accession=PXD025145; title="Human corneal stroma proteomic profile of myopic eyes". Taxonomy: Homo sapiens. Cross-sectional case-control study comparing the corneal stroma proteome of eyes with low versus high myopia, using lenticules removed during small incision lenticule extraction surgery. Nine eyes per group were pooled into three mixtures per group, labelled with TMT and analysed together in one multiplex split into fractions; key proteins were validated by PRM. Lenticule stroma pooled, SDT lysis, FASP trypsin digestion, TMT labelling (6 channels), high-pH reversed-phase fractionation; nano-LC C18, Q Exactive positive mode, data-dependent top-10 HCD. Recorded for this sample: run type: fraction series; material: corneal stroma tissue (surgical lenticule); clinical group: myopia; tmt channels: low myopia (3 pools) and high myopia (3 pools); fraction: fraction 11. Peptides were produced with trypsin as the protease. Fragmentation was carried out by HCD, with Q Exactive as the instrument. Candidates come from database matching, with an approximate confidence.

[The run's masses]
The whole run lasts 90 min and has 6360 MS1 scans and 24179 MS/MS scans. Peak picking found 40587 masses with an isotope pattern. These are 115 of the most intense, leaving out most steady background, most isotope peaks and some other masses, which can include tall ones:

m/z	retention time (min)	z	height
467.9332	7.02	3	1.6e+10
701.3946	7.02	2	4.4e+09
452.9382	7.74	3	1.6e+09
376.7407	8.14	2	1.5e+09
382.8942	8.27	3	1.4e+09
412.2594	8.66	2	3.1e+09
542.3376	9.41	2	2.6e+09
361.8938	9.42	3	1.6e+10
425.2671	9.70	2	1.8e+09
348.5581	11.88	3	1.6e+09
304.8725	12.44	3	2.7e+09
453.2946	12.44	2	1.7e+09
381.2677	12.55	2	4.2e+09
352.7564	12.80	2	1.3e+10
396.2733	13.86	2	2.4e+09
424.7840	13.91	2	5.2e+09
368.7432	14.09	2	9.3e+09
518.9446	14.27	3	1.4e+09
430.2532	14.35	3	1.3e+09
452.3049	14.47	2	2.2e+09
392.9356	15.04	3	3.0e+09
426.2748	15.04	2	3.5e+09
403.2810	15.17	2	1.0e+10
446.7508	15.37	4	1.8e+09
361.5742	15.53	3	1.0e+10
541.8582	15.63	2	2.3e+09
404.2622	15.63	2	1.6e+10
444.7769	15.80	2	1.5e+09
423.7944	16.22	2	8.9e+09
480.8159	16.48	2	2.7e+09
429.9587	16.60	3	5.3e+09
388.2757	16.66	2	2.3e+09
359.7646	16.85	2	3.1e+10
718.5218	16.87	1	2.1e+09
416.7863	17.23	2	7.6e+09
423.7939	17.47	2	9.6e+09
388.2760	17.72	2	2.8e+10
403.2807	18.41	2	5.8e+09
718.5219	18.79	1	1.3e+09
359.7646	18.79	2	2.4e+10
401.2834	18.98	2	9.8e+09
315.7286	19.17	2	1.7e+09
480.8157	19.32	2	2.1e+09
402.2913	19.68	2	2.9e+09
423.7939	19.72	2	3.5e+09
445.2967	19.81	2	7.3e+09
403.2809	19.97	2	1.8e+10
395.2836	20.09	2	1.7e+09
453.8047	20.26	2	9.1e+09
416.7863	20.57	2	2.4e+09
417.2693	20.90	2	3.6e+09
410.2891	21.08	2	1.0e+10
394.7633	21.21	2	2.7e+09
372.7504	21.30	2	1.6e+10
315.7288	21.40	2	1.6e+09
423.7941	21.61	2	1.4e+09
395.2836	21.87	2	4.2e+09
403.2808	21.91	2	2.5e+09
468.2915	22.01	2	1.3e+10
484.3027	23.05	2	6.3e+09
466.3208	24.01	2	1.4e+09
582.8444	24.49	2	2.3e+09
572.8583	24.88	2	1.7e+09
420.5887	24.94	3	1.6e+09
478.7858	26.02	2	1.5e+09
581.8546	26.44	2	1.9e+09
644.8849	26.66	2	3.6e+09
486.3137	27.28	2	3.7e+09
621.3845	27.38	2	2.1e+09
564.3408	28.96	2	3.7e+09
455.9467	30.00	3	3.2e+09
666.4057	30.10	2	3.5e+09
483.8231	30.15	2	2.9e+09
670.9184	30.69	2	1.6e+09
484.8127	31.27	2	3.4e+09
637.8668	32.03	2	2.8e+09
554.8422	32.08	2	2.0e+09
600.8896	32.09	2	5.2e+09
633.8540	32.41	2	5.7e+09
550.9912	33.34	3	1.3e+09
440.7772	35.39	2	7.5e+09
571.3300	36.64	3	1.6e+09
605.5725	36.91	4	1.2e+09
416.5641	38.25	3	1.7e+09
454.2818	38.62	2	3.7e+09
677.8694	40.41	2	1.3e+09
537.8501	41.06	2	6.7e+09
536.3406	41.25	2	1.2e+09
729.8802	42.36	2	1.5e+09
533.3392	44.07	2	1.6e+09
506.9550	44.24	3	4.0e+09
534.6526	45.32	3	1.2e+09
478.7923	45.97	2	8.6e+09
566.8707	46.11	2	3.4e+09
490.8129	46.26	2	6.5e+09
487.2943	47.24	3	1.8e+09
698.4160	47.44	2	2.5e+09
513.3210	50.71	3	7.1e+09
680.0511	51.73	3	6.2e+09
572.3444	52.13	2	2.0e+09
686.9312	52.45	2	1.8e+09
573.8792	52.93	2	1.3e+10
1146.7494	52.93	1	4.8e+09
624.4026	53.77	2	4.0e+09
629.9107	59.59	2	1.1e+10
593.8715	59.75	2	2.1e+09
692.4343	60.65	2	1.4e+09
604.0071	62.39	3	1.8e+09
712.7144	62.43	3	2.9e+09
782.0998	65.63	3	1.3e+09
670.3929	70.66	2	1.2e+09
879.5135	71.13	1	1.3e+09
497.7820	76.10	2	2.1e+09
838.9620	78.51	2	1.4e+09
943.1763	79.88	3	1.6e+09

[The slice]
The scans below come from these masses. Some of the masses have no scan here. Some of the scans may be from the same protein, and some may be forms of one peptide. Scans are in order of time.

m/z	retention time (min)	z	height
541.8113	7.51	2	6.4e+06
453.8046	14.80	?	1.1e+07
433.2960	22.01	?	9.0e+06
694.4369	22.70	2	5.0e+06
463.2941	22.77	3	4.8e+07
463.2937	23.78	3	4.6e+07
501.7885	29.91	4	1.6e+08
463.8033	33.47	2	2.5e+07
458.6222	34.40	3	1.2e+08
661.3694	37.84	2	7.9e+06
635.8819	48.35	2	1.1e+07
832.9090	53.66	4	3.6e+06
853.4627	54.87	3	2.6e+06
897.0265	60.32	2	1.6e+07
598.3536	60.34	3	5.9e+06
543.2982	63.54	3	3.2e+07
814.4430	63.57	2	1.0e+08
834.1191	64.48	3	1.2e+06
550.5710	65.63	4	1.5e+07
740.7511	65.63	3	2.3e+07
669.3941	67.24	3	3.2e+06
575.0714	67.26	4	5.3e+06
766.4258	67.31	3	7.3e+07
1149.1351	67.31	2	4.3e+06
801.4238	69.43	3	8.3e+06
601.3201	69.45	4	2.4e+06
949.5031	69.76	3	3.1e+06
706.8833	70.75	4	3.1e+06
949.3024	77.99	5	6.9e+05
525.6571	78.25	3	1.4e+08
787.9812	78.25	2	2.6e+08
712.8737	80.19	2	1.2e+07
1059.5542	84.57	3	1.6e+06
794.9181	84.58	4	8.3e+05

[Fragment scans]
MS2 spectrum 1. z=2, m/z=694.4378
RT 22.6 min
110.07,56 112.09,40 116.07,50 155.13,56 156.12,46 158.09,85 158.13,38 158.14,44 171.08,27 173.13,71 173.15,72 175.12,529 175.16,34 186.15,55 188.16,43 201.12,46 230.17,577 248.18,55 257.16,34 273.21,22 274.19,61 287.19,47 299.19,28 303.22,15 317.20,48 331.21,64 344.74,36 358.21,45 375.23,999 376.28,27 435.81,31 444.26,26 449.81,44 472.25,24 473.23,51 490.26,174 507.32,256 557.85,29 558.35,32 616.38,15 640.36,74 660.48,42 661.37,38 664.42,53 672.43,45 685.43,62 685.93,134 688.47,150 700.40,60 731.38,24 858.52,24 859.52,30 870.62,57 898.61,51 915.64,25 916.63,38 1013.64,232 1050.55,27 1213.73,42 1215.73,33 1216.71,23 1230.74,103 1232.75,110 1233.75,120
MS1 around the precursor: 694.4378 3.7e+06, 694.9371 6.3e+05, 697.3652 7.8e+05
Proposed peptide: [+229.1629]-TK[+229.1629]PLN[+0.9840]TVR, 99%
Peaks accounted for: 375.23 is y3, 230.17 is whole tag, 175.12 is y1, 507.32 is b5++, 1013.64 is b5, 490.26 is y4, 688.47 is b2, 685.93 is precursor-NH3++, 158.09 is y1-NH3, 173.13 is int(TV-CO), 685.43 is precursor-H2O++, 274.19 is y2, 700.40 is y6, 870.62 is a4, 473.23 is y4-NH3, 898.61 is b4, 201.12 is int(TV), 358.21 is y3-NH3, 449.81 is b4++, 660.48 is a2, 112.09 is immonium R-NH3, 257.16 is y2-NH3, 558.35 is b6++ isotope, 557.85 is b6++, 472.25 is y4-H2O, 303.22 is a1

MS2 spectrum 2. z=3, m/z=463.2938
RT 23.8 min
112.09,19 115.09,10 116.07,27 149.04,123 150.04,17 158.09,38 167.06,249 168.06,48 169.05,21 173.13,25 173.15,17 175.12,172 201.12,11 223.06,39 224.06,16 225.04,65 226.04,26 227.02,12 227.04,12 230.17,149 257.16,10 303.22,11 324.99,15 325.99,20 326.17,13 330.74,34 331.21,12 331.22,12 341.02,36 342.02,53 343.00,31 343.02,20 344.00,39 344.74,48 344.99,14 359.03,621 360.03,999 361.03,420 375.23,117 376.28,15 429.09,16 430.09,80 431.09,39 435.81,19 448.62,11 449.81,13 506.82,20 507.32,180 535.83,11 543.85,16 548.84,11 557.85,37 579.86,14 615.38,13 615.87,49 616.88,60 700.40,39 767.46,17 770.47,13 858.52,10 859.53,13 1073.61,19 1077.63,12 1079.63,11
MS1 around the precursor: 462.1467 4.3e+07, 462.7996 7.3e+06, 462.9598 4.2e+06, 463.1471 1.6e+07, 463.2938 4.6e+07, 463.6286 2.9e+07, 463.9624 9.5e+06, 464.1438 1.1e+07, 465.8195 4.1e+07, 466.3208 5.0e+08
The same neutral mass as scan 1, at another charge. Shared peaks include that scan's b4++, b5++, b6++, y1, y3 and y6.
Proposed peptide: [+229.1629]-TK[+229.1629]PLN[+0.9840]TVR, 99%
Peaks accounted for: 507.32 is b5++, 175.12 is y1, 230.17 is whole tag, 375.23 is y3, 344.74 is b2++, 700.40 is y6, 158.09 is y1-NH3, 557.85 is b6++, 112.09 is immonium R-NH3, 449.81 is b4++, 331.22 is b1, 303.22 is a1, 548.84 is b6-H2O++, 257.16 is y2-NH3

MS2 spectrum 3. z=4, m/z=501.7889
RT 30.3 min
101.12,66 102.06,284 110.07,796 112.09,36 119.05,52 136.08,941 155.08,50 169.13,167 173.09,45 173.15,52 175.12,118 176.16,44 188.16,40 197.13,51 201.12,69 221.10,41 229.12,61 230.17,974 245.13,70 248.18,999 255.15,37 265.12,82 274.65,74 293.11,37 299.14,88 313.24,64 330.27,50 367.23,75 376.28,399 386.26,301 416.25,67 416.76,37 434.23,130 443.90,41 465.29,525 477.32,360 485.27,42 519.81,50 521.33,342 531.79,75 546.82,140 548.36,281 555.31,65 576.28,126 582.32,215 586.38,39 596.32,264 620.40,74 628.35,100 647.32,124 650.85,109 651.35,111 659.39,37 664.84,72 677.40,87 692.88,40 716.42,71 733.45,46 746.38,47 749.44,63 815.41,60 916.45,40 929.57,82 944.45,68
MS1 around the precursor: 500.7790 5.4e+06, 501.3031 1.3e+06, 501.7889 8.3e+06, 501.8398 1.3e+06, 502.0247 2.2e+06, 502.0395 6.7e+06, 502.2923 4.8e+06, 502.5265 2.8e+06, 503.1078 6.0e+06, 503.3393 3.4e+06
Proposed peptide: YK[+229.1629]VEYYPVSGGK[+229.1629]R, 99%
Peaks accounted for: 230.17 is whole tag, 136.08 is immonium Y, 465.29 is y7++, 521.33 is b2, 102.06 is immonium E, 546.82 is y8++, 175.12 is y1, 628.35 is y9++, 929.57 is y7, 367.23 is y5++, 620.40 is b3, 716.42 is y5-NH3, 749.44 is b4, 733.45 is y5, 692.88 is y10++, 586.38 is int(K[+229.1629]VE), 416.76 is y6++, 112.09 is immonium R-NH3

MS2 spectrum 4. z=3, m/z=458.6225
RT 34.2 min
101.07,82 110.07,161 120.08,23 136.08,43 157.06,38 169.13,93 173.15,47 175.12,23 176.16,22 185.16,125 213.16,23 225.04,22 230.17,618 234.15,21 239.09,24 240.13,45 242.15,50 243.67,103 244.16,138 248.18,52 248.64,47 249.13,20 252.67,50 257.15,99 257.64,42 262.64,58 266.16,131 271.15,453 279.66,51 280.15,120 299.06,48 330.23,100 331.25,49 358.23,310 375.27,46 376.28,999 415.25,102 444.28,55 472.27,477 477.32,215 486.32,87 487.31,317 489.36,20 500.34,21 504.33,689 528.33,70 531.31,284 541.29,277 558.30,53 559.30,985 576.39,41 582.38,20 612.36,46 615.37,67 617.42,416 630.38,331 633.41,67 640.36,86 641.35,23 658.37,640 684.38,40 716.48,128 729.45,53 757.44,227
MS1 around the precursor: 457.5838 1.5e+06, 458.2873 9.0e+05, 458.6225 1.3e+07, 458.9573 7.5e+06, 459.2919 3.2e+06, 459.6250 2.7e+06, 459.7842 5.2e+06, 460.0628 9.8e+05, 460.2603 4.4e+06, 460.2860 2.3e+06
Proposed peptide: [+229.1629]-QNSVVLQK[+229.1629], 99%
Peaks accounted for: 376.28 is y1, 559.30 is b3, 504.33 is y2, 658.37 is b4, 230.17 is whole tag, 472.27 is b2, 617.42 is y3, 630.38 is a4, 487.31 is y2-NH3, 358.23 is b1, 531.31 is a3, 541.29 is b3-H2O, 757.44 is b5, 244.16 is y2-NH3++, 716.48 is y4, 185.16 is int(VL-CO), 330.23 is a1, 486.32 is y2-H2O, 640.36 is b4-H2O, 101.07 is immonium Q, 444.28 is a2, 729.45 is a5, 252.67 is y2++, 242.15 is int(LQ), 641.35 is b4-NH3, 213.16 is int(VL)

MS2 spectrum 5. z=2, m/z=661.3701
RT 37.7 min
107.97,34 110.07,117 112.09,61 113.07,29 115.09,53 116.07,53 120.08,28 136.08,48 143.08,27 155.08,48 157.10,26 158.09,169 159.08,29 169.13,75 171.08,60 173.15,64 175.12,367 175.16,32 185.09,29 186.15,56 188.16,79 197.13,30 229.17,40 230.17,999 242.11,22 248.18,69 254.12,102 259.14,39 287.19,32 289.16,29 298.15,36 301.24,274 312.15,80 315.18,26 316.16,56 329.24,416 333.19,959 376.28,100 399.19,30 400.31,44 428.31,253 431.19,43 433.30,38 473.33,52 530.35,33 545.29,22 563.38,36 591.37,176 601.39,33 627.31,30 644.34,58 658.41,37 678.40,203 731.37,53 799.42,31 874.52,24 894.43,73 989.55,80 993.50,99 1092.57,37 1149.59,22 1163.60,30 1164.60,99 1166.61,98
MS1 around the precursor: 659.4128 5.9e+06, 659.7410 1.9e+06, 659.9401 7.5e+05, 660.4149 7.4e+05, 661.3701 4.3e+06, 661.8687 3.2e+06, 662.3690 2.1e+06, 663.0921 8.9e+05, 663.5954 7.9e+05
Proposed peptide: [+229.1629]-VVYSPVDGTR, 99%
Peaks accounted for: 230.17 is whole tag, 333.19 is y3, 329.24 is b1, 175.12 is y1, 301.24 is a1, 428.31 is b2, 678.40 is b4, 591.37 is b3, 158.09 is y1-NH3, 993.50 is y9, 312.15 is int(PVD), 989.55 is b7, 169.13 is int(PV-CO), 894.43 is y8, 112.09 is immonium R-NH3, 644.34 is y6, 316.16 is y3-NH3, 731.37 is y7, 136.08 is immonium Y, 400.31 is a2, 431.19 is y4-NH3, 259.14 is y2-NH3, 563.38 is a3, 399.19 is int(SPVD), 627.31 is y6-NH3, 197.13 is int(PV), 185.09 is int(SP), 159.08 is int(GT), 315.18 is y3-H2O, 157.10 is int(SP-CO), 874.52 is b6

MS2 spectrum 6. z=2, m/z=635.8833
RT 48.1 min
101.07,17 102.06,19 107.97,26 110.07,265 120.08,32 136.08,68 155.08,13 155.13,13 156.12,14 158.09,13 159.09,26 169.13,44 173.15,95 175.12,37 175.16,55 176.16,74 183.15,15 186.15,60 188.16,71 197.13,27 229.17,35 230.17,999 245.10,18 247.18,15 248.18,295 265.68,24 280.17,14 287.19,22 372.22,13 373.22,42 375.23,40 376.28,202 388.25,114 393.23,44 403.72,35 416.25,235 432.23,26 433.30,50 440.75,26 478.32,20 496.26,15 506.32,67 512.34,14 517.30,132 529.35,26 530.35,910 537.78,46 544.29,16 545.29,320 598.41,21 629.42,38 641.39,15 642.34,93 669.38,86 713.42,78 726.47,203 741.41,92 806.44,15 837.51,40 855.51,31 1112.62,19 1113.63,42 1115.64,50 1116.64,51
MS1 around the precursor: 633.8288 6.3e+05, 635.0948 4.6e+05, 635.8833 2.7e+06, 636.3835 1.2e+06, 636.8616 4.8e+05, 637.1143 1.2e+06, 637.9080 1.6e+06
Proposed peptide: [+229.1629]-WEPVPGK[+229.1629], 99%
Peaks accounted for: 230.17 is whole tag, 530.35 is y3, 545.29 is b2, 416.25 is b1, 726.47 is y5, 376.28 is y1, 517.30 is a2, 388.25 is a1, 642.34 is b3, 741.41 is b4, 713.42 is a4, 433.30 is y2, 169.13 is int(PV-CO), 837.51 is y6-H2O, 629.42 is y4, 855.51 is y6, 197.13 is int(PV), 159.09 is immonium W, 102.06 is immonium E, 512.34 is y3-H2O, 155.08 is int(PG)

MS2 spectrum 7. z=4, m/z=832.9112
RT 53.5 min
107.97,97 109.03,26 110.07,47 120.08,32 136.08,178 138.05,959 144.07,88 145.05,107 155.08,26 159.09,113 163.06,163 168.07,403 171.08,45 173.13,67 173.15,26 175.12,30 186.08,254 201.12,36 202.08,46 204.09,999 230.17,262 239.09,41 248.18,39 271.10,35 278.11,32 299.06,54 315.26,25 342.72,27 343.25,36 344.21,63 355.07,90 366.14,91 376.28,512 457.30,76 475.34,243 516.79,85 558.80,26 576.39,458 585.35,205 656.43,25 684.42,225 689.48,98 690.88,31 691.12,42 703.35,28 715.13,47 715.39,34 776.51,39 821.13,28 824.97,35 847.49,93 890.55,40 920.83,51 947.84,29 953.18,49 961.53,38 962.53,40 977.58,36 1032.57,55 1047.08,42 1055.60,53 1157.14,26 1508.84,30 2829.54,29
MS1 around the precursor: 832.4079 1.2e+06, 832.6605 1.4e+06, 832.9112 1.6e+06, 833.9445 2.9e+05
Proposed peptide: [+229.1629]-NLQVYN[+1216.4229]ATSNSLTVK[+229.1629] picked at isotope +2, 90%
Peaks accounted for: 204.09 is ox HexNAc, 138.05 is ox HexNAc fragment, 376.28 is y1, 576.39 is y3, 168.07 is ox HexNAc-2H2O, 230.17 is whole tag, 186.08 is ox HexNAc-H2O, 475.34 is y2, 684.42 is b4, 585.35 is b3, 136.08 is immonium Y, 689.48 is y4, 847.49 is b5, 366.14 is ox HexHexNAc, 144.07 is ox HexNAc fragment, 457.30 is b2, 173.13 is int(SL-CO), 344.21 is b1, 1032.57 is b7, 1055.60 is Y0++, 202.08 is int(SN), 890.55 is y6, 962.53 is b6 isotope, 776.51 is y5, 961.53 is b6, 201.12 is int(SL), 977.58 is y7, 278.11 is int(YN), 1157.14 is Y1++, 656.43 is a4

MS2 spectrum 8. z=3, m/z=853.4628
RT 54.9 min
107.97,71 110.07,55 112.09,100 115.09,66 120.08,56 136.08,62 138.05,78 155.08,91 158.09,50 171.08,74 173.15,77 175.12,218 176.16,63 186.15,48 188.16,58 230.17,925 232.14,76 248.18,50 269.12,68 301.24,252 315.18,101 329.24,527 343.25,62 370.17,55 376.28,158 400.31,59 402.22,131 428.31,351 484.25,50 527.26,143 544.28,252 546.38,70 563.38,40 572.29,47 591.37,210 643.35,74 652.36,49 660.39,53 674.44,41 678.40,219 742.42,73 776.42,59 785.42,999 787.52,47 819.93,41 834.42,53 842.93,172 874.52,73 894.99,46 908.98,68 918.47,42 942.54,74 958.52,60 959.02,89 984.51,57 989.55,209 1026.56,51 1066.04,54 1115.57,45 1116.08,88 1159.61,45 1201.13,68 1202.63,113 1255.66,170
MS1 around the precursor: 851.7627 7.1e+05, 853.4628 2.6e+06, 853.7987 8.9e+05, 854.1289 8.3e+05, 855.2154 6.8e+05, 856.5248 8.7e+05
Relative to scan 5, this peptide measures about 1236.64 Da heavier. The peaks in common include scan 5's b1, b2, b3, b4, b6, b7 and y1.
Proposed peptide: [+229.1629]-VVYSPVDGTRPSESIVVPGNTR, 99%
Peaks accounted for: 785.42 is y15++, 230.17 is whole tag, 329.24 is b1, 428.31 is b2, 301.24 is a1, 544.28 is y5, 678.40 is b4, 175.12 is y1, 591.37 is b3, 989.55 is b7, 842.93 is y16++, 1255.66 is y12, 527.26 is y5-NH3, 315.18 is int(GTR), 112.09 is immonium R-NH3, 155.08 is int(PG), 959.02 is b16++ isotope, 1116.08 is y21++ isotope, 643.35 is y6, 942.54 is y9, 742.42 is y7, 874.52 is b6, 908.98 is b15++, 269.12 is int(PGN), 136.08 is immonium Y, 958.52 is b16++, 776.42 is y15-H2O++, 400.31 is a2, 984.51 is y19++, 370.17 is int(PGNT), 1066.04 is y20++, 660.39 is b4-H2O, 834.42 is y16-NH3++, 158.09 is y1-NH3, 652.36 is b10++, 1115.57 is y21++, 563.38 is a3

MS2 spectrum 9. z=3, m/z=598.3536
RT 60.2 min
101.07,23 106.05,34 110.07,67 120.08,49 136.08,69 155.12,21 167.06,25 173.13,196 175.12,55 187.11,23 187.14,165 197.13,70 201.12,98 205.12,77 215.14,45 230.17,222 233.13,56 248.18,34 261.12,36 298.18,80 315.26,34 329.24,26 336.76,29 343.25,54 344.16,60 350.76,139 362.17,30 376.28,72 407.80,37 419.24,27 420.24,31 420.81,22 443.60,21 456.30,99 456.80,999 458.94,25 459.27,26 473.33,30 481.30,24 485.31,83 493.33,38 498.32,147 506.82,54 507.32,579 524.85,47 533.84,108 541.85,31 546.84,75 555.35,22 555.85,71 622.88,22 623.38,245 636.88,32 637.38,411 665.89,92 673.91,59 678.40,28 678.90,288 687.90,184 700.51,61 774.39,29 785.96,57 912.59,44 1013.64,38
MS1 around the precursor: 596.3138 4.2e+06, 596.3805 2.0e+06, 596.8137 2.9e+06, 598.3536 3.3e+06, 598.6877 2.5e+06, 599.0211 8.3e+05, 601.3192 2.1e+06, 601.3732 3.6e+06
Proposed peptide: [+229.1629]-LK[+229.1629]PDTPYTITVS, 99%
Peaks accounted for: 456.80 is b4++, 507.32 is b5++, 637.38 is b7++, 678.90 is b8-H2O++, 230.17 is whole tag, 173.13 is int(TV-CO), 687.90 is b8++, 187.14 is int(TI-CO), 498.32 is b5-H2O++, 350.76 is b2++, 201.12 is int(TV), 205.12 is y2, 546.84 is b6-H2O++, 555.85 is b6++, 197.13 is int(TI-H2O), 136.08 is immonium Y, 700.51 is b2, 344.16 is int(TPY-H2O), 785.96 is b10-H2O++, 233.13 is int(PY-CO), 343.25 is b1, 215.14 is int(TI), 912.59 is b4, 1013.64 is b5, 261.12 is int(PY), 106.05 is y1, 315.26 is a1, 362.17 is int(TPY), 187.11 is y2-H2O

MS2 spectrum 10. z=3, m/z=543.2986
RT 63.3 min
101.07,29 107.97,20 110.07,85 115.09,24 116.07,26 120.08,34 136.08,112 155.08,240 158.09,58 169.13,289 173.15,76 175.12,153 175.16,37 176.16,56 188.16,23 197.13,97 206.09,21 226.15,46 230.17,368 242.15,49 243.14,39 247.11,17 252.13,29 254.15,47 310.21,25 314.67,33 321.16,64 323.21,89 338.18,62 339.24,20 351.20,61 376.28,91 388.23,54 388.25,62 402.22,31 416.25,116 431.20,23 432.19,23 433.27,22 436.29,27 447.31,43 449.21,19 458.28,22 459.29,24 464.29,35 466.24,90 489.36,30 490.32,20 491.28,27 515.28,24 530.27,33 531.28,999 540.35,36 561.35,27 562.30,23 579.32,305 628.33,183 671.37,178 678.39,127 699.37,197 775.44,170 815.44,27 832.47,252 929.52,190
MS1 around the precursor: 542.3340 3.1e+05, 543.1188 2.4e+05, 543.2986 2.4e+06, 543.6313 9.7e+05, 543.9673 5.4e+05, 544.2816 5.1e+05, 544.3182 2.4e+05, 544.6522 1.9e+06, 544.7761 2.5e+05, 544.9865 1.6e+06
Proposed peptide: [+229.1629]-WDPAPGPVLQYR, 99%
Peaks accounted for: 531.28 is b2, 230.17 is whole tag, 579.32 is y4, 169.13 is int(PV-CO), 832.47 is y7, 155.08 is int(PG), 699.37 is b4, 929.52 is y8, 628.33 is b3, 671.37 is a4, 775.44 is y6, 175.12 is y1, 678.39 is y5, 416.25 is b1, 136.08 is immonium Y, 197.13 is int(PV), 466.24 is y3, 321.16 is y2-NH3, 388.25 is a1, 338.18 is y2, 351.20 is int(PGPV), 158.09 is y1-NH3, 388.23 is y6++, 242.15 is int(LQ), 254.15 is int(GPV), 464.29 is int(PGPVL), 252.13 is int(PGP), 101.07 is immonium Q, 815.44 is y7-NH3, 310.21 is int(PVL), 562.30 is y4-NH3, 449.21 is y3-NH3

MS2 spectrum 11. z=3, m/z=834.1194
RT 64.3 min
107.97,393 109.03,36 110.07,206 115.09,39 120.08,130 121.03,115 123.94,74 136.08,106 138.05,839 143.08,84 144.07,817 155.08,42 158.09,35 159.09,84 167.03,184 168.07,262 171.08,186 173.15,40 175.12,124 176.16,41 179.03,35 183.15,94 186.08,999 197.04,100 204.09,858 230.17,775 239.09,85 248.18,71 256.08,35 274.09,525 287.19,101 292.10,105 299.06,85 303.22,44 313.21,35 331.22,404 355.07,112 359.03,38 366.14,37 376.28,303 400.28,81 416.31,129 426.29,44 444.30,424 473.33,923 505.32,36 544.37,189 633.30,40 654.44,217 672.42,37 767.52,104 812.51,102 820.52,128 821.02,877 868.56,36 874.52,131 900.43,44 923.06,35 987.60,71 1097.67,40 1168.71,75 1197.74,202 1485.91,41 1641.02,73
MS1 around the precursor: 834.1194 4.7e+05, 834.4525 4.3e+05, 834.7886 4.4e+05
Proposed peptide: [+229.1629]-TLPILTTQAPK[+229.1629] with O-linked sugar of composition HexNAc2Hex1NeuAc1 (+859.307 Da); the site is not settled, 90%
Peaks accounted for: 186.08 is ox HexNAc-H2O, 473.33 is y2, 821.02 is Y0++, 204.09 is ox HexNAc, 138.05 is ox HexNAc fragment, 144.07 is ox HexNAc fragment, 230.17 is whole tag, 274.09 is ox NeuAc-H2O, 444.30 is b2, 331.22 is b1, 376.28 is y1, 168.07 is ox HexNAc-2H2O, 654.44 is b4, 1197.74 is y9, 544.37 is y3, 874.52 is y6, 416.31 is a2, 292.10 is ox NeuAc, 767.52 is b5, 1168.71 is b9, 1641.02 is Y0, 987.60 is y7, 303.22 is a1, 426.29 is b2-H2O, 1097.67 is b8, 366.14 is ox HexHexNAc, 672.42 is y4, 868.56 is b6

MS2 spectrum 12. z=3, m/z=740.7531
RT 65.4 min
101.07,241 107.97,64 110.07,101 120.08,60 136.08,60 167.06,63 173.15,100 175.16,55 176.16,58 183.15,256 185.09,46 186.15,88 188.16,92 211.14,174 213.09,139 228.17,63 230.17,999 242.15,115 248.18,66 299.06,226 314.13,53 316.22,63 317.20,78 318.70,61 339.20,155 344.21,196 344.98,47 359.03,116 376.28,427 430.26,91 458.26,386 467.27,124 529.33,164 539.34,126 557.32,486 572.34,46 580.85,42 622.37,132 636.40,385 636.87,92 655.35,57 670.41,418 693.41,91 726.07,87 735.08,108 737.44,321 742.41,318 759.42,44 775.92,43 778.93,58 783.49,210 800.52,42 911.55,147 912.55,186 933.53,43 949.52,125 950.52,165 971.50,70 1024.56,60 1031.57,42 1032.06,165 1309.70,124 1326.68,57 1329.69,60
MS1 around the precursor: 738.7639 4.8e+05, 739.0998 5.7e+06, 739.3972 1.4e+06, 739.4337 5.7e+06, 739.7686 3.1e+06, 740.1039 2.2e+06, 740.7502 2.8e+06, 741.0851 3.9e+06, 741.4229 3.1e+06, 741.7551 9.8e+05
Proposed peptide: [+229.1629]-NNVILQPLQPDTPYK[+229.1629] plus a sodium ion in place of a proton (+21.982 Da), site not determined, 90%
Peaks accounted for: 230.17 is whole tag, 557.32 is b3, 376.28 is y1, 670.41 is b4, 458.26 is b2, 636.40 is y3, 737.44 is y4, 183.15 is int(PL-CO), 101.07 is immonium Q, 783.49 is b5, 344.21 is b1, 211.14 is int(PL), 529.33 is a3, 339.20 is int(LQP), 911.55 is b6, 539.34 is y2, 1309.70 is y9, 242.15 is int(LQ), 735.08 is precursor-NH3+++, 430.26 is a2, 971.50 is y6, 316.22 is a1, 318.70 is y3++, 136.08 is immonium Y, 655.35 is y9++, 775.92 is y11++

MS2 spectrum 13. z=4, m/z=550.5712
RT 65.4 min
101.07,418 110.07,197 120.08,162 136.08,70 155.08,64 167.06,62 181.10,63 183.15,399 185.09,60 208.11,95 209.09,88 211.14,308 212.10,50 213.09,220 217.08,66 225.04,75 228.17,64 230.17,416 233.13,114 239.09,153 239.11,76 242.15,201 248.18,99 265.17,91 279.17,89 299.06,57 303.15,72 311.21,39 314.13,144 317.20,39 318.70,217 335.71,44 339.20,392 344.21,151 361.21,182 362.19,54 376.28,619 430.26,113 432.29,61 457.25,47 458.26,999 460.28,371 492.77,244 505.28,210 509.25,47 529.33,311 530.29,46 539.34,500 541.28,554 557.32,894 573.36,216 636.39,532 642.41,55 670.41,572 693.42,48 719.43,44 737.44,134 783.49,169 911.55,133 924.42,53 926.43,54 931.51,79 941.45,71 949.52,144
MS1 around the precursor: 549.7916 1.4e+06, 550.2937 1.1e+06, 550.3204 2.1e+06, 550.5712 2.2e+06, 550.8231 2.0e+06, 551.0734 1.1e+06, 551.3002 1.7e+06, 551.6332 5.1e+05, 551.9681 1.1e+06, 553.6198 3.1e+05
Proposed peptide: [+229.1629]-NNVILQPLQPDTPYK[+229.1629] picked at isotope +1, 99%
Peaks accounted for: 458.26 is b2, 557.32 is b3, 376.28 is y1, 670.41 is b4, 636.39 is y3, 539.34 is y2, 101.07 is immonium Q, 230.17 is whole tag, 183.15 is int(PL-CO), 339.20 is int(LQP), 529.33 is a3, 211.14 is int(PL), 213.09 is int(PD), 318.70 is y3++, 242.15 is int(LQ), 783.49 is b5, 344.21 is b1, 949.52 is y6, 314.13 is int(PDT), 737.44 is y4, 911.55 is b6, 430.26 is a2, 931.51 is y6-H2O, 136.08 is immonium Y, 217.08 is int(DT), 185.09 is int(PD-CO), 642.41 is a4, 530.29 is y7-H2O++, 719.43 is y4-H2O

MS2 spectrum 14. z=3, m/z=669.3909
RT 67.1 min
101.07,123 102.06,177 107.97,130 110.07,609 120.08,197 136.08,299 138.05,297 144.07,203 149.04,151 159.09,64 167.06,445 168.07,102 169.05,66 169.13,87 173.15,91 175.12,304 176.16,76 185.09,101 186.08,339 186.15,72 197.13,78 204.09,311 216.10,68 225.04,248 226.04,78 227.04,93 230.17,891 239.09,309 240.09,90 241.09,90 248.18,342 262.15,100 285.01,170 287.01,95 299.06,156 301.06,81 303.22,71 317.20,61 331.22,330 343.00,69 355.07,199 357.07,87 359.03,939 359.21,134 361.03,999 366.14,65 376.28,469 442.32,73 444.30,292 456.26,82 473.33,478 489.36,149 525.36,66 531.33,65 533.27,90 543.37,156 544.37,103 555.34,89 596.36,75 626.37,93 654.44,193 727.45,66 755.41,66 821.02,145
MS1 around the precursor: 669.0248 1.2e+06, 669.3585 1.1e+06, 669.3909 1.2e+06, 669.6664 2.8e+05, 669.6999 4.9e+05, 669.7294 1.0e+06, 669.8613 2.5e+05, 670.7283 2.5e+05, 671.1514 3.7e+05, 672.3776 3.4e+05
Proposed peptide: [+229.1629]-TLPILTTQAPK[+229.1629] + O-linked sugar of composition HexNAc1Hex1 (+365.132 Da) (site open), 90%
Peaks accounted for: 230.17 is whole tag, 473.33 is y2, 376.28 is y1, 186.08 is ox HexNAc-H2O, 331.22 is b1, 204.09 is ox HexNAc, 138.05 is ox HexNAc fragment, 444.30 is b2, 144.07 is ox HexNAc fragment, 654.44 is b4, 821.02 is Y0++, 101.07 is immonium Q, 544.37 is y3, 168.07 is ox HexNAc-2H2O, 303.22 is a1, 366.14 is ox HexHexNAc

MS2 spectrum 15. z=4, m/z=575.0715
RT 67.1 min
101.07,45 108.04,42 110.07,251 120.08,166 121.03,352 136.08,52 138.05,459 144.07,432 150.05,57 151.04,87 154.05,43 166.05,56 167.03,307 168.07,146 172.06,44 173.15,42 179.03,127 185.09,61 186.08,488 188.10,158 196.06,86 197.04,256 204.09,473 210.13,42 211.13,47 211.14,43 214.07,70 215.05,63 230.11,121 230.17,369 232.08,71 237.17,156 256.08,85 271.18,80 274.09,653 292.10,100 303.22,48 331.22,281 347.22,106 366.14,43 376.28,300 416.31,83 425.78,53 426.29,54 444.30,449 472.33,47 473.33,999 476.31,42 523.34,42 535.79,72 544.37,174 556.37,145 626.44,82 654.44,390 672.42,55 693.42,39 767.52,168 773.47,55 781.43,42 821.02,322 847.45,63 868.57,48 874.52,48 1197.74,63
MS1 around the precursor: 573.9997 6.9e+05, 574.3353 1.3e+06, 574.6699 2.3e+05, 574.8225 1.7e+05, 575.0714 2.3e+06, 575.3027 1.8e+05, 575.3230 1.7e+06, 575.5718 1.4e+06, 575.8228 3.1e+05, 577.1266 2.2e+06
Proposed peptide: [+229.1629]-TLPILTTQAPK[+229.1629] with O-linked sugar of composition HexNAc1Hex1NeuAc1 (+656.228 Da); the site is not settled, 90%
Peaks accounted for: 473.33 is y2, 274.09 is ox NeuAc-H2O, 186.08 is ox HexNAc-H2O, 204.09 is ox HexNAc, 138.05 is ox HexNAc fragment, 444.30 is b2, 144.07 is ox HexNAc fragment, 654.44 is b4, 230.17 is whole tag, 821.02 is Y0++, 376.28 is y1, 331.22 is b1, 544.37 is y3, 767.52 is b5, 237.17 is y2++, 168.07 is ox HexNAc-2H2O, 230.11 is int(TQ), 292.10 is ox NeuAc, 416.31 is a2, 626.44 is a4, 1197.74 is y9, 672.42 is y4, 773.47 is y5, 426.29 is b2-H2O, 868.57 is b6, 303.22 is a1, 874.52 is y6, 101.07 is immonium Q, 211.14 is int(LP), 366.14 is ox HexHexNAc, 523.34 is b3-H2O

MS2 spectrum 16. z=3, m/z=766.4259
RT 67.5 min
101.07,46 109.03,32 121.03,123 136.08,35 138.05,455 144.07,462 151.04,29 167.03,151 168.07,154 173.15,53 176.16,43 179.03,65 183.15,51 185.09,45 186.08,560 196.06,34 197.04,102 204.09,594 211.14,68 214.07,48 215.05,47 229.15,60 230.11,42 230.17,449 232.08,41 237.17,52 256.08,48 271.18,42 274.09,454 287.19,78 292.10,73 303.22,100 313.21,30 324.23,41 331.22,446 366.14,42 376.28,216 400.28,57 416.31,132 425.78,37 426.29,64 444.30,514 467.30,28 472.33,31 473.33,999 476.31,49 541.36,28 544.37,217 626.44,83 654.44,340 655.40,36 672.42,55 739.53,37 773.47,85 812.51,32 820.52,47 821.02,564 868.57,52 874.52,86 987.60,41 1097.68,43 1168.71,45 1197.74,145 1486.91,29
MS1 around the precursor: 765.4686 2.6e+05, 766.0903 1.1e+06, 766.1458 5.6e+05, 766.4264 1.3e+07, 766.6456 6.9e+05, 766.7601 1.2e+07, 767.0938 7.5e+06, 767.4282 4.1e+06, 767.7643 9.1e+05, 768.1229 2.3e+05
Proposed peptide: [+229.1629]-TLPILTTQAPK[+229.1629] + O-linked sugar of composition HexNAc1Hex1NeuAc1 (+656.228 Da) (site open), 90%
Peaks accounted for: 473.33 is y2, 204.09 is ox HexNAc, 821.02 is Y0++, 186.08 is ox HexNAc-H2O, 444.30 is b2, 144.07 is ox HexNAc fragment, 138.05 is ox HexNAc fragment, 274.09 is ox NeuAc-H2O, 230.17 is whole tag, 331.22 is b1, 654.44 is b4, 544.37 is y3, 376.28 is y1, 168.07 is ox HexNAc-2H2O, 1197.74 is y9, 416.31 is a2, 303.22 is a1, 874.52 is y6, 773.47 is y5, 626.44 is a4, 292.10 is ox NeuAc, 211.14 is int(LP), 426.29 is b2-H2O, 672.42 is y4, 237.17 is y2++, 868.57 is b6, 183.15 is int(LP-CO), 101.07 is immonium Q, 1168.71 is b9, 1097.68 is b8, 366.14 is ox HexHexNAc, 230.11 is int(TQ), 324.23 is int(LPI), 987.60 is y7, 655.40 is y4-NH3, 541.36 is b3

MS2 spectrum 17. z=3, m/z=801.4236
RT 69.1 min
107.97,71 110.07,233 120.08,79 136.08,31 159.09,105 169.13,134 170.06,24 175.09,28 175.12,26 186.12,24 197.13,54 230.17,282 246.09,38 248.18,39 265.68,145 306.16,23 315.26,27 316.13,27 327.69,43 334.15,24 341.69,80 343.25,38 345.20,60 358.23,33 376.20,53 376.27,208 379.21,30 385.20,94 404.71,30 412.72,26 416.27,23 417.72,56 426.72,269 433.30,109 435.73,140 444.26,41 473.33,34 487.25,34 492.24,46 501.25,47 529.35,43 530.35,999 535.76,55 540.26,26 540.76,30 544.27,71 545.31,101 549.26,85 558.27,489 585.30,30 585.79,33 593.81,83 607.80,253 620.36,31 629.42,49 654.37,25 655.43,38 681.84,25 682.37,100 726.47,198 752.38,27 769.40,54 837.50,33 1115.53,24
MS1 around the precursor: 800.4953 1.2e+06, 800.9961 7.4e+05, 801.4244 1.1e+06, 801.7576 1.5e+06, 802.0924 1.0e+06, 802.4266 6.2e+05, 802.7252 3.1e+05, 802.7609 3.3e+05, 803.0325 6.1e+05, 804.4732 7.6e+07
Relative to scan 6, this peptide measures about 1131.50 Da heavier. Recurring here: that scan's y1, y2, y3, y4 and y5.
Proposed peptide: [+229.1629]-DVTHSTMNVFWEPVPGK[+229.1629], 99%
Peaks accounted for: 530.35 is y3, 558.27 is b8++, 230.17 is whole tag, 426.72 is b6-H2O++, 607.80 is b9++, 110.07 is immonium H, 376.27 is y1, 726.47 is y5, 265.68 is y3++, 435.73 is b6++, 169.13 is int(PV-CO), 433.30 is y2, 159.09 is immonium W, 545.31 is b3, 682.37 is b4, 385.20 is b5++, 549.26 is b8-H2O++, 341.69 is b4++, 120.08 is immonium F, 345.20 is b1, 769.40 is b5, 197.13 is int(PV), 376.20 is b5-H2O++, 629.42 is y4, 501.25 is b7++, 492.24 is b7-H2O++, 444.26 is b2, 246.09 is int(MN), 837.50 is y6-H2O, 316.13 is int(WE), 654.37 is a4, 334.15 is int(FW), 1115.53 is b8, 416.27 is a2, 306.16 is int(FW-CO)

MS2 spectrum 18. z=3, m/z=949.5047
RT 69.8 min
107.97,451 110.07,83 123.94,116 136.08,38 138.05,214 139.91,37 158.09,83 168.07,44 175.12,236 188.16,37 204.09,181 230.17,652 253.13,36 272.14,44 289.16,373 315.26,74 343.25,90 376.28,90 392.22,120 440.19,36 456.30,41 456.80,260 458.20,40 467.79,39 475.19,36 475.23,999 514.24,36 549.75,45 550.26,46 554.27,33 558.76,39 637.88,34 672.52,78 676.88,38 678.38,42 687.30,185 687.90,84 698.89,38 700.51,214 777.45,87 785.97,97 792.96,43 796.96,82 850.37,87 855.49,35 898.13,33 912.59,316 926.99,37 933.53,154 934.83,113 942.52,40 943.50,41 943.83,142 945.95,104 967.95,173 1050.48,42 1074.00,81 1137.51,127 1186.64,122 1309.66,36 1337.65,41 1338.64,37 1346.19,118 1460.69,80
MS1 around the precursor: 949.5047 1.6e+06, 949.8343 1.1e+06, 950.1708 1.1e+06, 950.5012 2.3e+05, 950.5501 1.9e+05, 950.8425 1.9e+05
Proposed peptide: unassigned

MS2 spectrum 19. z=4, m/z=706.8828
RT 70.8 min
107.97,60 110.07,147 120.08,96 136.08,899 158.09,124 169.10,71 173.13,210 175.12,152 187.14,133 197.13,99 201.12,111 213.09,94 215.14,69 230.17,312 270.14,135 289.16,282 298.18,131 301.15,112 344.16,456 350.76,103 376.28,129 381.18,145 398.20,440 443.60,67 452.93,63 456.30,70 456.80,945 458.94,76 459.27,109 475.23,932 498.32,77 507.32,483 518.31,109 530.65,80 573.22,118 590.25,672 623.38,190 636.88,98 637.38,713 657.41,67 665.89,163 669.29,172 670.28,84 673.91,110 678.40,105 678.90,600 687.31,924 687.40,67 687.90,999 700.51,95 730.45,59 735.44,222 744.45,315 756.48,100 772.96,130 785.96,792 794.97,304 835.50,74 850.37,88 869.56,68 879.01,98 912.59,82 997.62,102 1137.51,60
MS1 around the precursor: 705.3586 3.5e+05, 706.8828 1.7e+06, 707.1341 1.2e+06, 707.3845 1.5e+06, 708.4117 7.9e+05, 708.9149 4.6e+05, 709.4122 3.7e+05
Against scan 9, the neutral mass is about 1031.46 Da heavier. Recurring here: scan 9's b2, b2++, b4, b4++, b5++, b7++ and b8++. Shifted by that mass: scan 9's y1 to 1137.51 (y11 here).
Proposed peptide: [+229.1629]-LK[+229.1629]PDTPYTITVSSLYPDGEGGR, 99%
Peaks accounted for: 687.90 is b8++, 456.80 is b4++, 475.23 is y5, 687.31 is y7, 136.08 is immonium Y, 785.96 is b10-H2O++, 637.38 is b7++, 590.25 is y6, 678.90 is b8-H2O++, 507.32 is b5++, 344.16 is y7++, 744.45 is b9++, 230.17 is whole tag, 794.97 is b10++, 289.16 is y3, 735.44 is b9-H2O++, 173.13 is int(TV-CO), 669.29 is y7-H2O, 175.12 is y1, 187.14 is int(TI-CO), 158.09 is y1-NH3, 573.22 is y6-NH3, 201.12 is int(TV), 350.76 is b2++, 197.13 is int(TI-H2O), 879.01 is b12-H2O++, 700.51 is b2, 213.09 is int(PD), 850.37 is y8, 670.28 is y7-NH3, 912.59 is b4, 498.32 is b5-H2O++, 835.50 is b11-H2O++, 215.14 is int(TI), 1137.51 is y11

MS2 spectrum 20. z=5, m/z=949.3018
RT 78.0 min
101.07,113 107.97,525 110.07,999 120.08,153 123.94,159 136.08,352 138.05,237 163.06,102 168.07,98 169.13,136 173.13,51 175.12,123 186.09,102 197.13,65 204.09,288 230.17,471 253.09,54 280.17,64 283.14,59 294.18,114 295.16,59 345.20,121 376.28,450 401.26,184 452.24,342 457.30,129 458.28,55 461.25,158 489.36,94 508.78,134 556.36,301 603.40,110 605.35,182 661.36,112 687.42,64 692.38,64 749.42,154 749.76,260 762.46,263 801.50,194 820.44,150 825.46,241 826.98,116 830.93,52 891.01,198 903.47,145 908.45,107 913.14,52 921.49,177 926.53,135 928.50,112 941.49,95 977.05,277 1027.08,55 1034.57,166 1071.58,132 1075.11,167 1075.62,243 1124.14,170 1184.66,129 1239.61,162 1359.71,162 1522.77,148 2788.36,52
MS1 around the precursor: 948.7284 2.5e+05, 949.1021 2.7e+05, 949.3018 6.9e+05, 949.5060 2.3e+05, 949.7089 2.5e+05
Proposed peptide: [+229.1629]-DLFSQTLYTVSVSAVHDEGESPPVTAQETTRPVPAPTNLK[+229.1629] picked at isotope +2, 90%
Peaks accounted for: 110.07 is immonium H, 230.17 is whole tag, 376.28 is y1, 136.08 is immonium Y, 977.05 is y16++, 762.46 is y12++, 749.76 is y19+++ isotope, 1075.62 is y18++ isotope, 891.01 is y14++, 801.50 is y5, 401.26 is y5++, 605.35 is b3, 921.49 is b6, 1075.11 is y18++, 1034.57 is b7, 1239.61 is b21-NH3++, 749.42 is y19+++, 120.08 is immonium F, 820.44 is b5, 903.47 is b6-H2O, 169.13 is int(PV-CO), 926.53 is y15++, 345.20 is b1, 826.98 is y13++, 294.18 is int(PPV), 101.07 is immonium Q, 603.40 is y3, 489.36 is y2, 197.13 is int(PV), 687.42 is y4-NH3, 692.38 is b4, 458.28 is b2, 253.09 is int(HD), 2788.36 is b24

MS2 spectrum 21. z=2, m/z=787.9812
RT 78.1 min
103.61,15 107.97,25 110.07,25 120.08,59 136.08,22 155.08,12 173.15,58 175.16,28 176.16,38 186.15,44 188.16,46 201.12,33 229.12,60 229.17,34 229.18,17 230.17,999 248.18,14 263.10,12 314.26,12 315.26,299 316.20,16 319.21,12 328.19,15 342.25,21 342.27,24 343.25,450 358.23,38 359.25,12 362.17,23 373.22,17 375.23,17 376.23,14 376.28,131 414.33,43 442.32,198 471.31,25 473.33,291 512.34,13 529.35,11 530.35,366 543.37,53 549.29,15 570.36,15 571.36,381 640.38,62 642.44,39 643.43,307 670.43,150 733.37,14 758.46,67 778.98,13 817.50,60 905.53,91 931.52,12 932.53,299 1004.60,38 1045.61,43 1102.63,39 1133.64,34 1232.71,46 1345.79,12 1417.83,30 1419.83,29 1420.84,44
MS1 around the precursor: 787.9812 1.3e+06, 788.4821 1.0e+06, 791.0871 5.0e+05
Proposed peptide: [+229.1629]-IVEVFDIGPK[+229.1629], 99%
Peaks accounted for: 230.17 is whole tag, 343.25 is b1, 571.36 is b3, 530.35 is y3, 643.43 is y4, 315.26 is a1, 932.53 is b6, 473.33 is y2, 442.32 is b2, 670.43 is b4, 376.28 is y1, 905.53 is y6, 758.46 is y5, 817.50 is b5, 229.12 is int(VE), 120.08 is immonium F, 543.37 is a3, 1232.71 is y9, 414.33 is a2, 1045.61 is b7, 642.44 is a4, 1102.63 is b8, 1004.60 is y7, 1133.64 is y8, 201.12 is int(VE-CO), 362.17 is int(VFD), 328.19 is int(VEV), 778.98 is precursor-H2O++, 512.34 is y3-H2O, 155.08 is int(GP), 359.25 is y1-NH3, 263.10 is int(FD)

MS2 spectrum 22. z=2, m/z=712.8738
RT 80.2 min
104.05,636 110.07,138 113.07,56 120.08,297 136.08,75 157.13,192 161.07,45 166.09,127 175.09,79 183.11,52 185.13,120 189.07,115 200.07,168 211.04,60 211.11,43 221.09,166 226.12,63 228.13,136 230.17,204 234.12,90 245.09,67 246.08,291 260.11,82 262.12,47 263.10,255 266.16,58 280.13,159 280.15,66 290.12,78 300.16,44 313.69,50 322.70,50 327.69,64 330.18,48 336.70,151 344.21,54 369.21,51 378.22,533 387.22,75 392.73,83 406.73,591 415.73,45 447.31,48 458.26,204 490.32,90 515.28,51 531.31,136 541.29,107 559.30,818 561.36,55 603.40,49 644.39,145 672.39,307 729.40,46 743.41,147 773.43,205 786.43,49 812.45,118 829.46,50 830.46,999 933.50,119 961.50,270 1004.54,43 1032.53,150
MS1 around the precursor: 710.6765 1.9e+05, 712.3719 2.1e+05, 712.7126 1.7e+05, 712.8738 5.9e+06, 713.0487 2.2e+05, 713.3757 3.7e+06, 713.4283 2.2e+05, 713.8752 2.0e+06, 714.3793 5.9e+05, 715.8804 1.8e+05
Proposed peptide: [+229.1629]-GGNTLTGMALNF, 99%
Peaks accounted for: 830.46 is b7, 559.30 is b4, 104.05 is immonium M, 672.39 is b5, 120.08 is immonium F, 961.50 is b8, 263.10 is y2-NH3, 773.43 is b6, 230.17 is whole tag, 458.26 is b3, 157.13 is int(AL-CO), 280.13 is y2, 1032.53 is b9, 644.39 is a5, 531.31 is a4, 228.13 is int(LN), 166.09 is y1, 185.13 is int(AL), 933.50 is a8, 812.45 is b7-H2O, 189.07 is int(GM), 541.29 is b4-H2O, 260.11 is int(GMA), 290.12 is int(TGM), 344.21 is b2, 262.12 is y2-H2O, 161.07 is int(GM-CO), 1004.54 is a9

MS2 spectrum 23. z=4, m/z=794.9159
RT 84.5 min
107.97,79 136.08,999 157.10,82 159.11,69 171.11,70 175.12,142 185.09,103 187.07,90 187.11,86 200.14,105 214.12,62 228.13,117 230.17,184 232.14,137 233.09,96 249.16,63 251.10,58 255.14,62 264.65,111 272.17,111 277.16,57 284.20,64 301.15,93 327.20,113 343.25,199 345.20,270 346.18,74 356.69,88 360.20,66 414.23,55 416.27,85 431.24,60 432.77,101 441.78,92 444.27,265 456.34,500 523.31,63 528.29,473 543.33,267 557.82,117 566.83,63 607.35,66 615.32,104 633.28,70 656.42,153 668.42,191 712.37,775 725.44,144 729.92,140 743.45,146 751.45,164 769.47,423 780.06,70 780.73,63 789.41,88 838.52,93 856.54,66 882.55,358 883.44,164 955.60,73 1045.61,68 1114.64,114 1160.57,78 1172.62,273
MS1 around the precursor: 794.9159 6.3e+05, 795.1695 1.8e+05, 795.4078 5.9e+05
Proposed peptide: [+229.1629]-LIPDTLYSVNLVALYSDGEGNPSPAQGR picked at isotope +1, 95%
Peaks accounted for: 136.08 is immonium Y, 712.37 is y7, 456.34 is b2, 528.29 is y5, 769.47 is b5, 882.55 is b6, 343.25 is b1, 668.42 is b4, 230.17 is whole tag, 751.45 is b5-H2O, 883.44 is y9, 175.12 is y1, 232.14 is y2, 228.13 is int(NL), 1114.64 is b8-H2O, 327.20 is int(VNL), 264.65 is y5++, 200.14 is int(NL-CO), 615.32 is y6, 185.09 is int(PS), 233.09 is int(YS-H2O), 301.15 is int(SVN), 187.07 is int(GE), 356.69 is y7++, 187.11 is int(SV), 157.10 is int(PS-CO), 171.11 is int(VA), 159.11 is int(SV-CO), 1045.61 is b7, 360.20 is y3, 284.20 is int(LVA), 249.16 is int(LY-CO), 214.12 is int(VN), 431.24 is y4, 251.10 is int(YS), 277.16 is int(LY), 414.23 is int(SVNL)

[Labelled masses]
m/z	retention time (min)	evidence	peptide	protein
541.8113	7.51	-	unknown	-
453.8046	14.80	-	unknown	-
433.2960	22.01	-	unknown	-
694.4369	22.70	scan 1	[+229.1629]-TK[+229.1629]PLN[+0.9840]TVR	COL12A1
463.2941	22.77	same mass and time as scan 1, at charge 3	[+229.1629]-TK[+229.1629]PLN[+0.9840]TVR	COL12A1
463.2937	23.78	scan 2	[+229.1629]-TK[+229.1629]PLN[+0.9840]TVR	COL12A1
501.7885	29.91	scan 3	YK[+229.1629]VEYYPVSGGK[+229.1629]R	COL12A1
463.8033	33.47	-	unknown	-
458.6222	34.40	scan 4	[+229.1629]-QNSVVLQK[+229.1629]	COL12A1
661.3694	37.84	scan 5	[+229.1629]-VVYSPVDGTR	COL12A1
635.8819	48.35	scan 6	[+229.1629]-WEPVPGK[+229.1629]	COL12A1
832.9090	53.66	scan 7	[+229.1629]-NLQVYN[+1216.4229]ATSNSLTVK[+229.1629] picked at isotope +2	COL12A1
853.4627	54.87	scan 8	[+229.1629]-VVYSPVDGTRPSESIVVPGNTR	COL12A1
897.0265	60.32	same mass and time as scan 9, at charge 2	[+229.1629]-LK[+229.1629]PDTPYTITVS	COL12A1
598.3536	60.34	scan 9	[+229.1629]-LK[+229.1629]PDTPYTITVS	COL12A1
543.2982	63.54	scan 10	[+229.1629]-WDPAPGPVLQYR	COL12A1
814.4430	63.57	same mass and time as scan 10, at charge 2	[+229.1629]-WDPAPGPVLQYR	COL12A1
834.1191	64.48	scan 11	[+229.1629]-TLPILTTQAPK[+229.1629] with O-linked sugar of composition HexNAc2Hex1NeuAc1 (+859.307 Da) (unlocalised)	COL12A1
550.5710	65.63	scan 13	[+229.1629]-NNVILQPLQPDTPYK[+229.1629] picked at isotope +1	COL12A1
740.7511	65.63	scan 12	[+229.1629]-NNVILQPLQPDTPYK[+229.1629], carrying a sodium ion in place of a proton (+21.982 Da) at an undetermined site	COL12A1
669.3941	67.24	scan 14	[+229.1629]-TLPILTTQAPK[+229.1629] plus O-linked sugar of composition HexNAc1Hex1 (+365.132 Da), site not determined	COL12A1
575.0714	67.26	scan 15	[+229.1629]-TLPILTTQAPK[+229.1629], carrying O-linked sugar of composition HexNAc1Hex1NeuAc1 (+656.228 Da) at an undetermined site	COL12A1
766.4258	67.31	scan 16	[+229.1629]-TLPILTTQAPK[+229.1629], carrying O-linked sugar of composition HexNAc1Hex1NeuAc1 (+656.228 Da) at an undetermined site	COL12A1
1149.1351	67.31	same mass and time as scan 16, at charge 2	[+229.1629]-TLPILTTQAPK[+229.1629] plus O-linked sugar of composition HexNAc1Hex1NeuAc1 (+656.228 Da), site not determined	COL12A1
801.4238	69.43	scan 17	[+229.1629]-DVTHSTMNVFWEPVPGK[+229.1629]	COL12A1
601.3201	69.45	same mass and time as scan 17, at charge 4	[+229.1629]-DVTHSTMNVFWEPVPGK[+229.1629]	COL12A1
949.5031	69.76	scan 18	unknown	-
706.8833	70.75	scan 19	[+229.1629]-LK[+229.1629]PDTPYTITVSSLYPDGEGGR	COL12A1
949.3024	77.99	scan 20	[+229.1629]-DLFSQTLYTVSVSAVHDEGESPPVTAQETTRPVPAPTNLK[+229.1629] picked at isotope +2	COL12A1
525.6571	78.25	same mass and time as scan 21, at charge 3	[+229.1629]-IVEVFDIGPK[+229.1629]	COL12A1
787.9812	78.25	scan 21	[+229.1629]-IVEVFDIGPK[+229.1629]	COL12A1
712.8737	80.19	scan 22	[+229.1629]-GGNTLTGMALNF	COL12A1
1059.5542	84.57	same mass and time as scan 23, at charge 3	[+229.1629]-LIPDTLYSVNLVALYSDGEGNPSPAQGR picked at isotope +1	COL12A1
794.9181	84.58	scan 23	[+229.1629]-LIPDTLYSVNLVALYSDGEGNPSPAQGR picked at isotope +1	COL12A1

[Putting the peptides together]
- Scans 1, 2, 3, 4, 5, 6, 7, 8, 9, 10, 11, 12, 13, 14, 15, 16, 17, 19, 20, 21, 22 and 23: 17 peptides of Collagen alpha-1(XII) chain (COL12A1, Q99715). These scans cover residues 1225-1234, 1273-1284, 1415-1427, 1576-1592, 1623-1662, 1743-1753, 1758-1772, 1805-1834, 1841-1848, 1954-1987, 1994-2021 and 2078-2092 of its 3063 residues.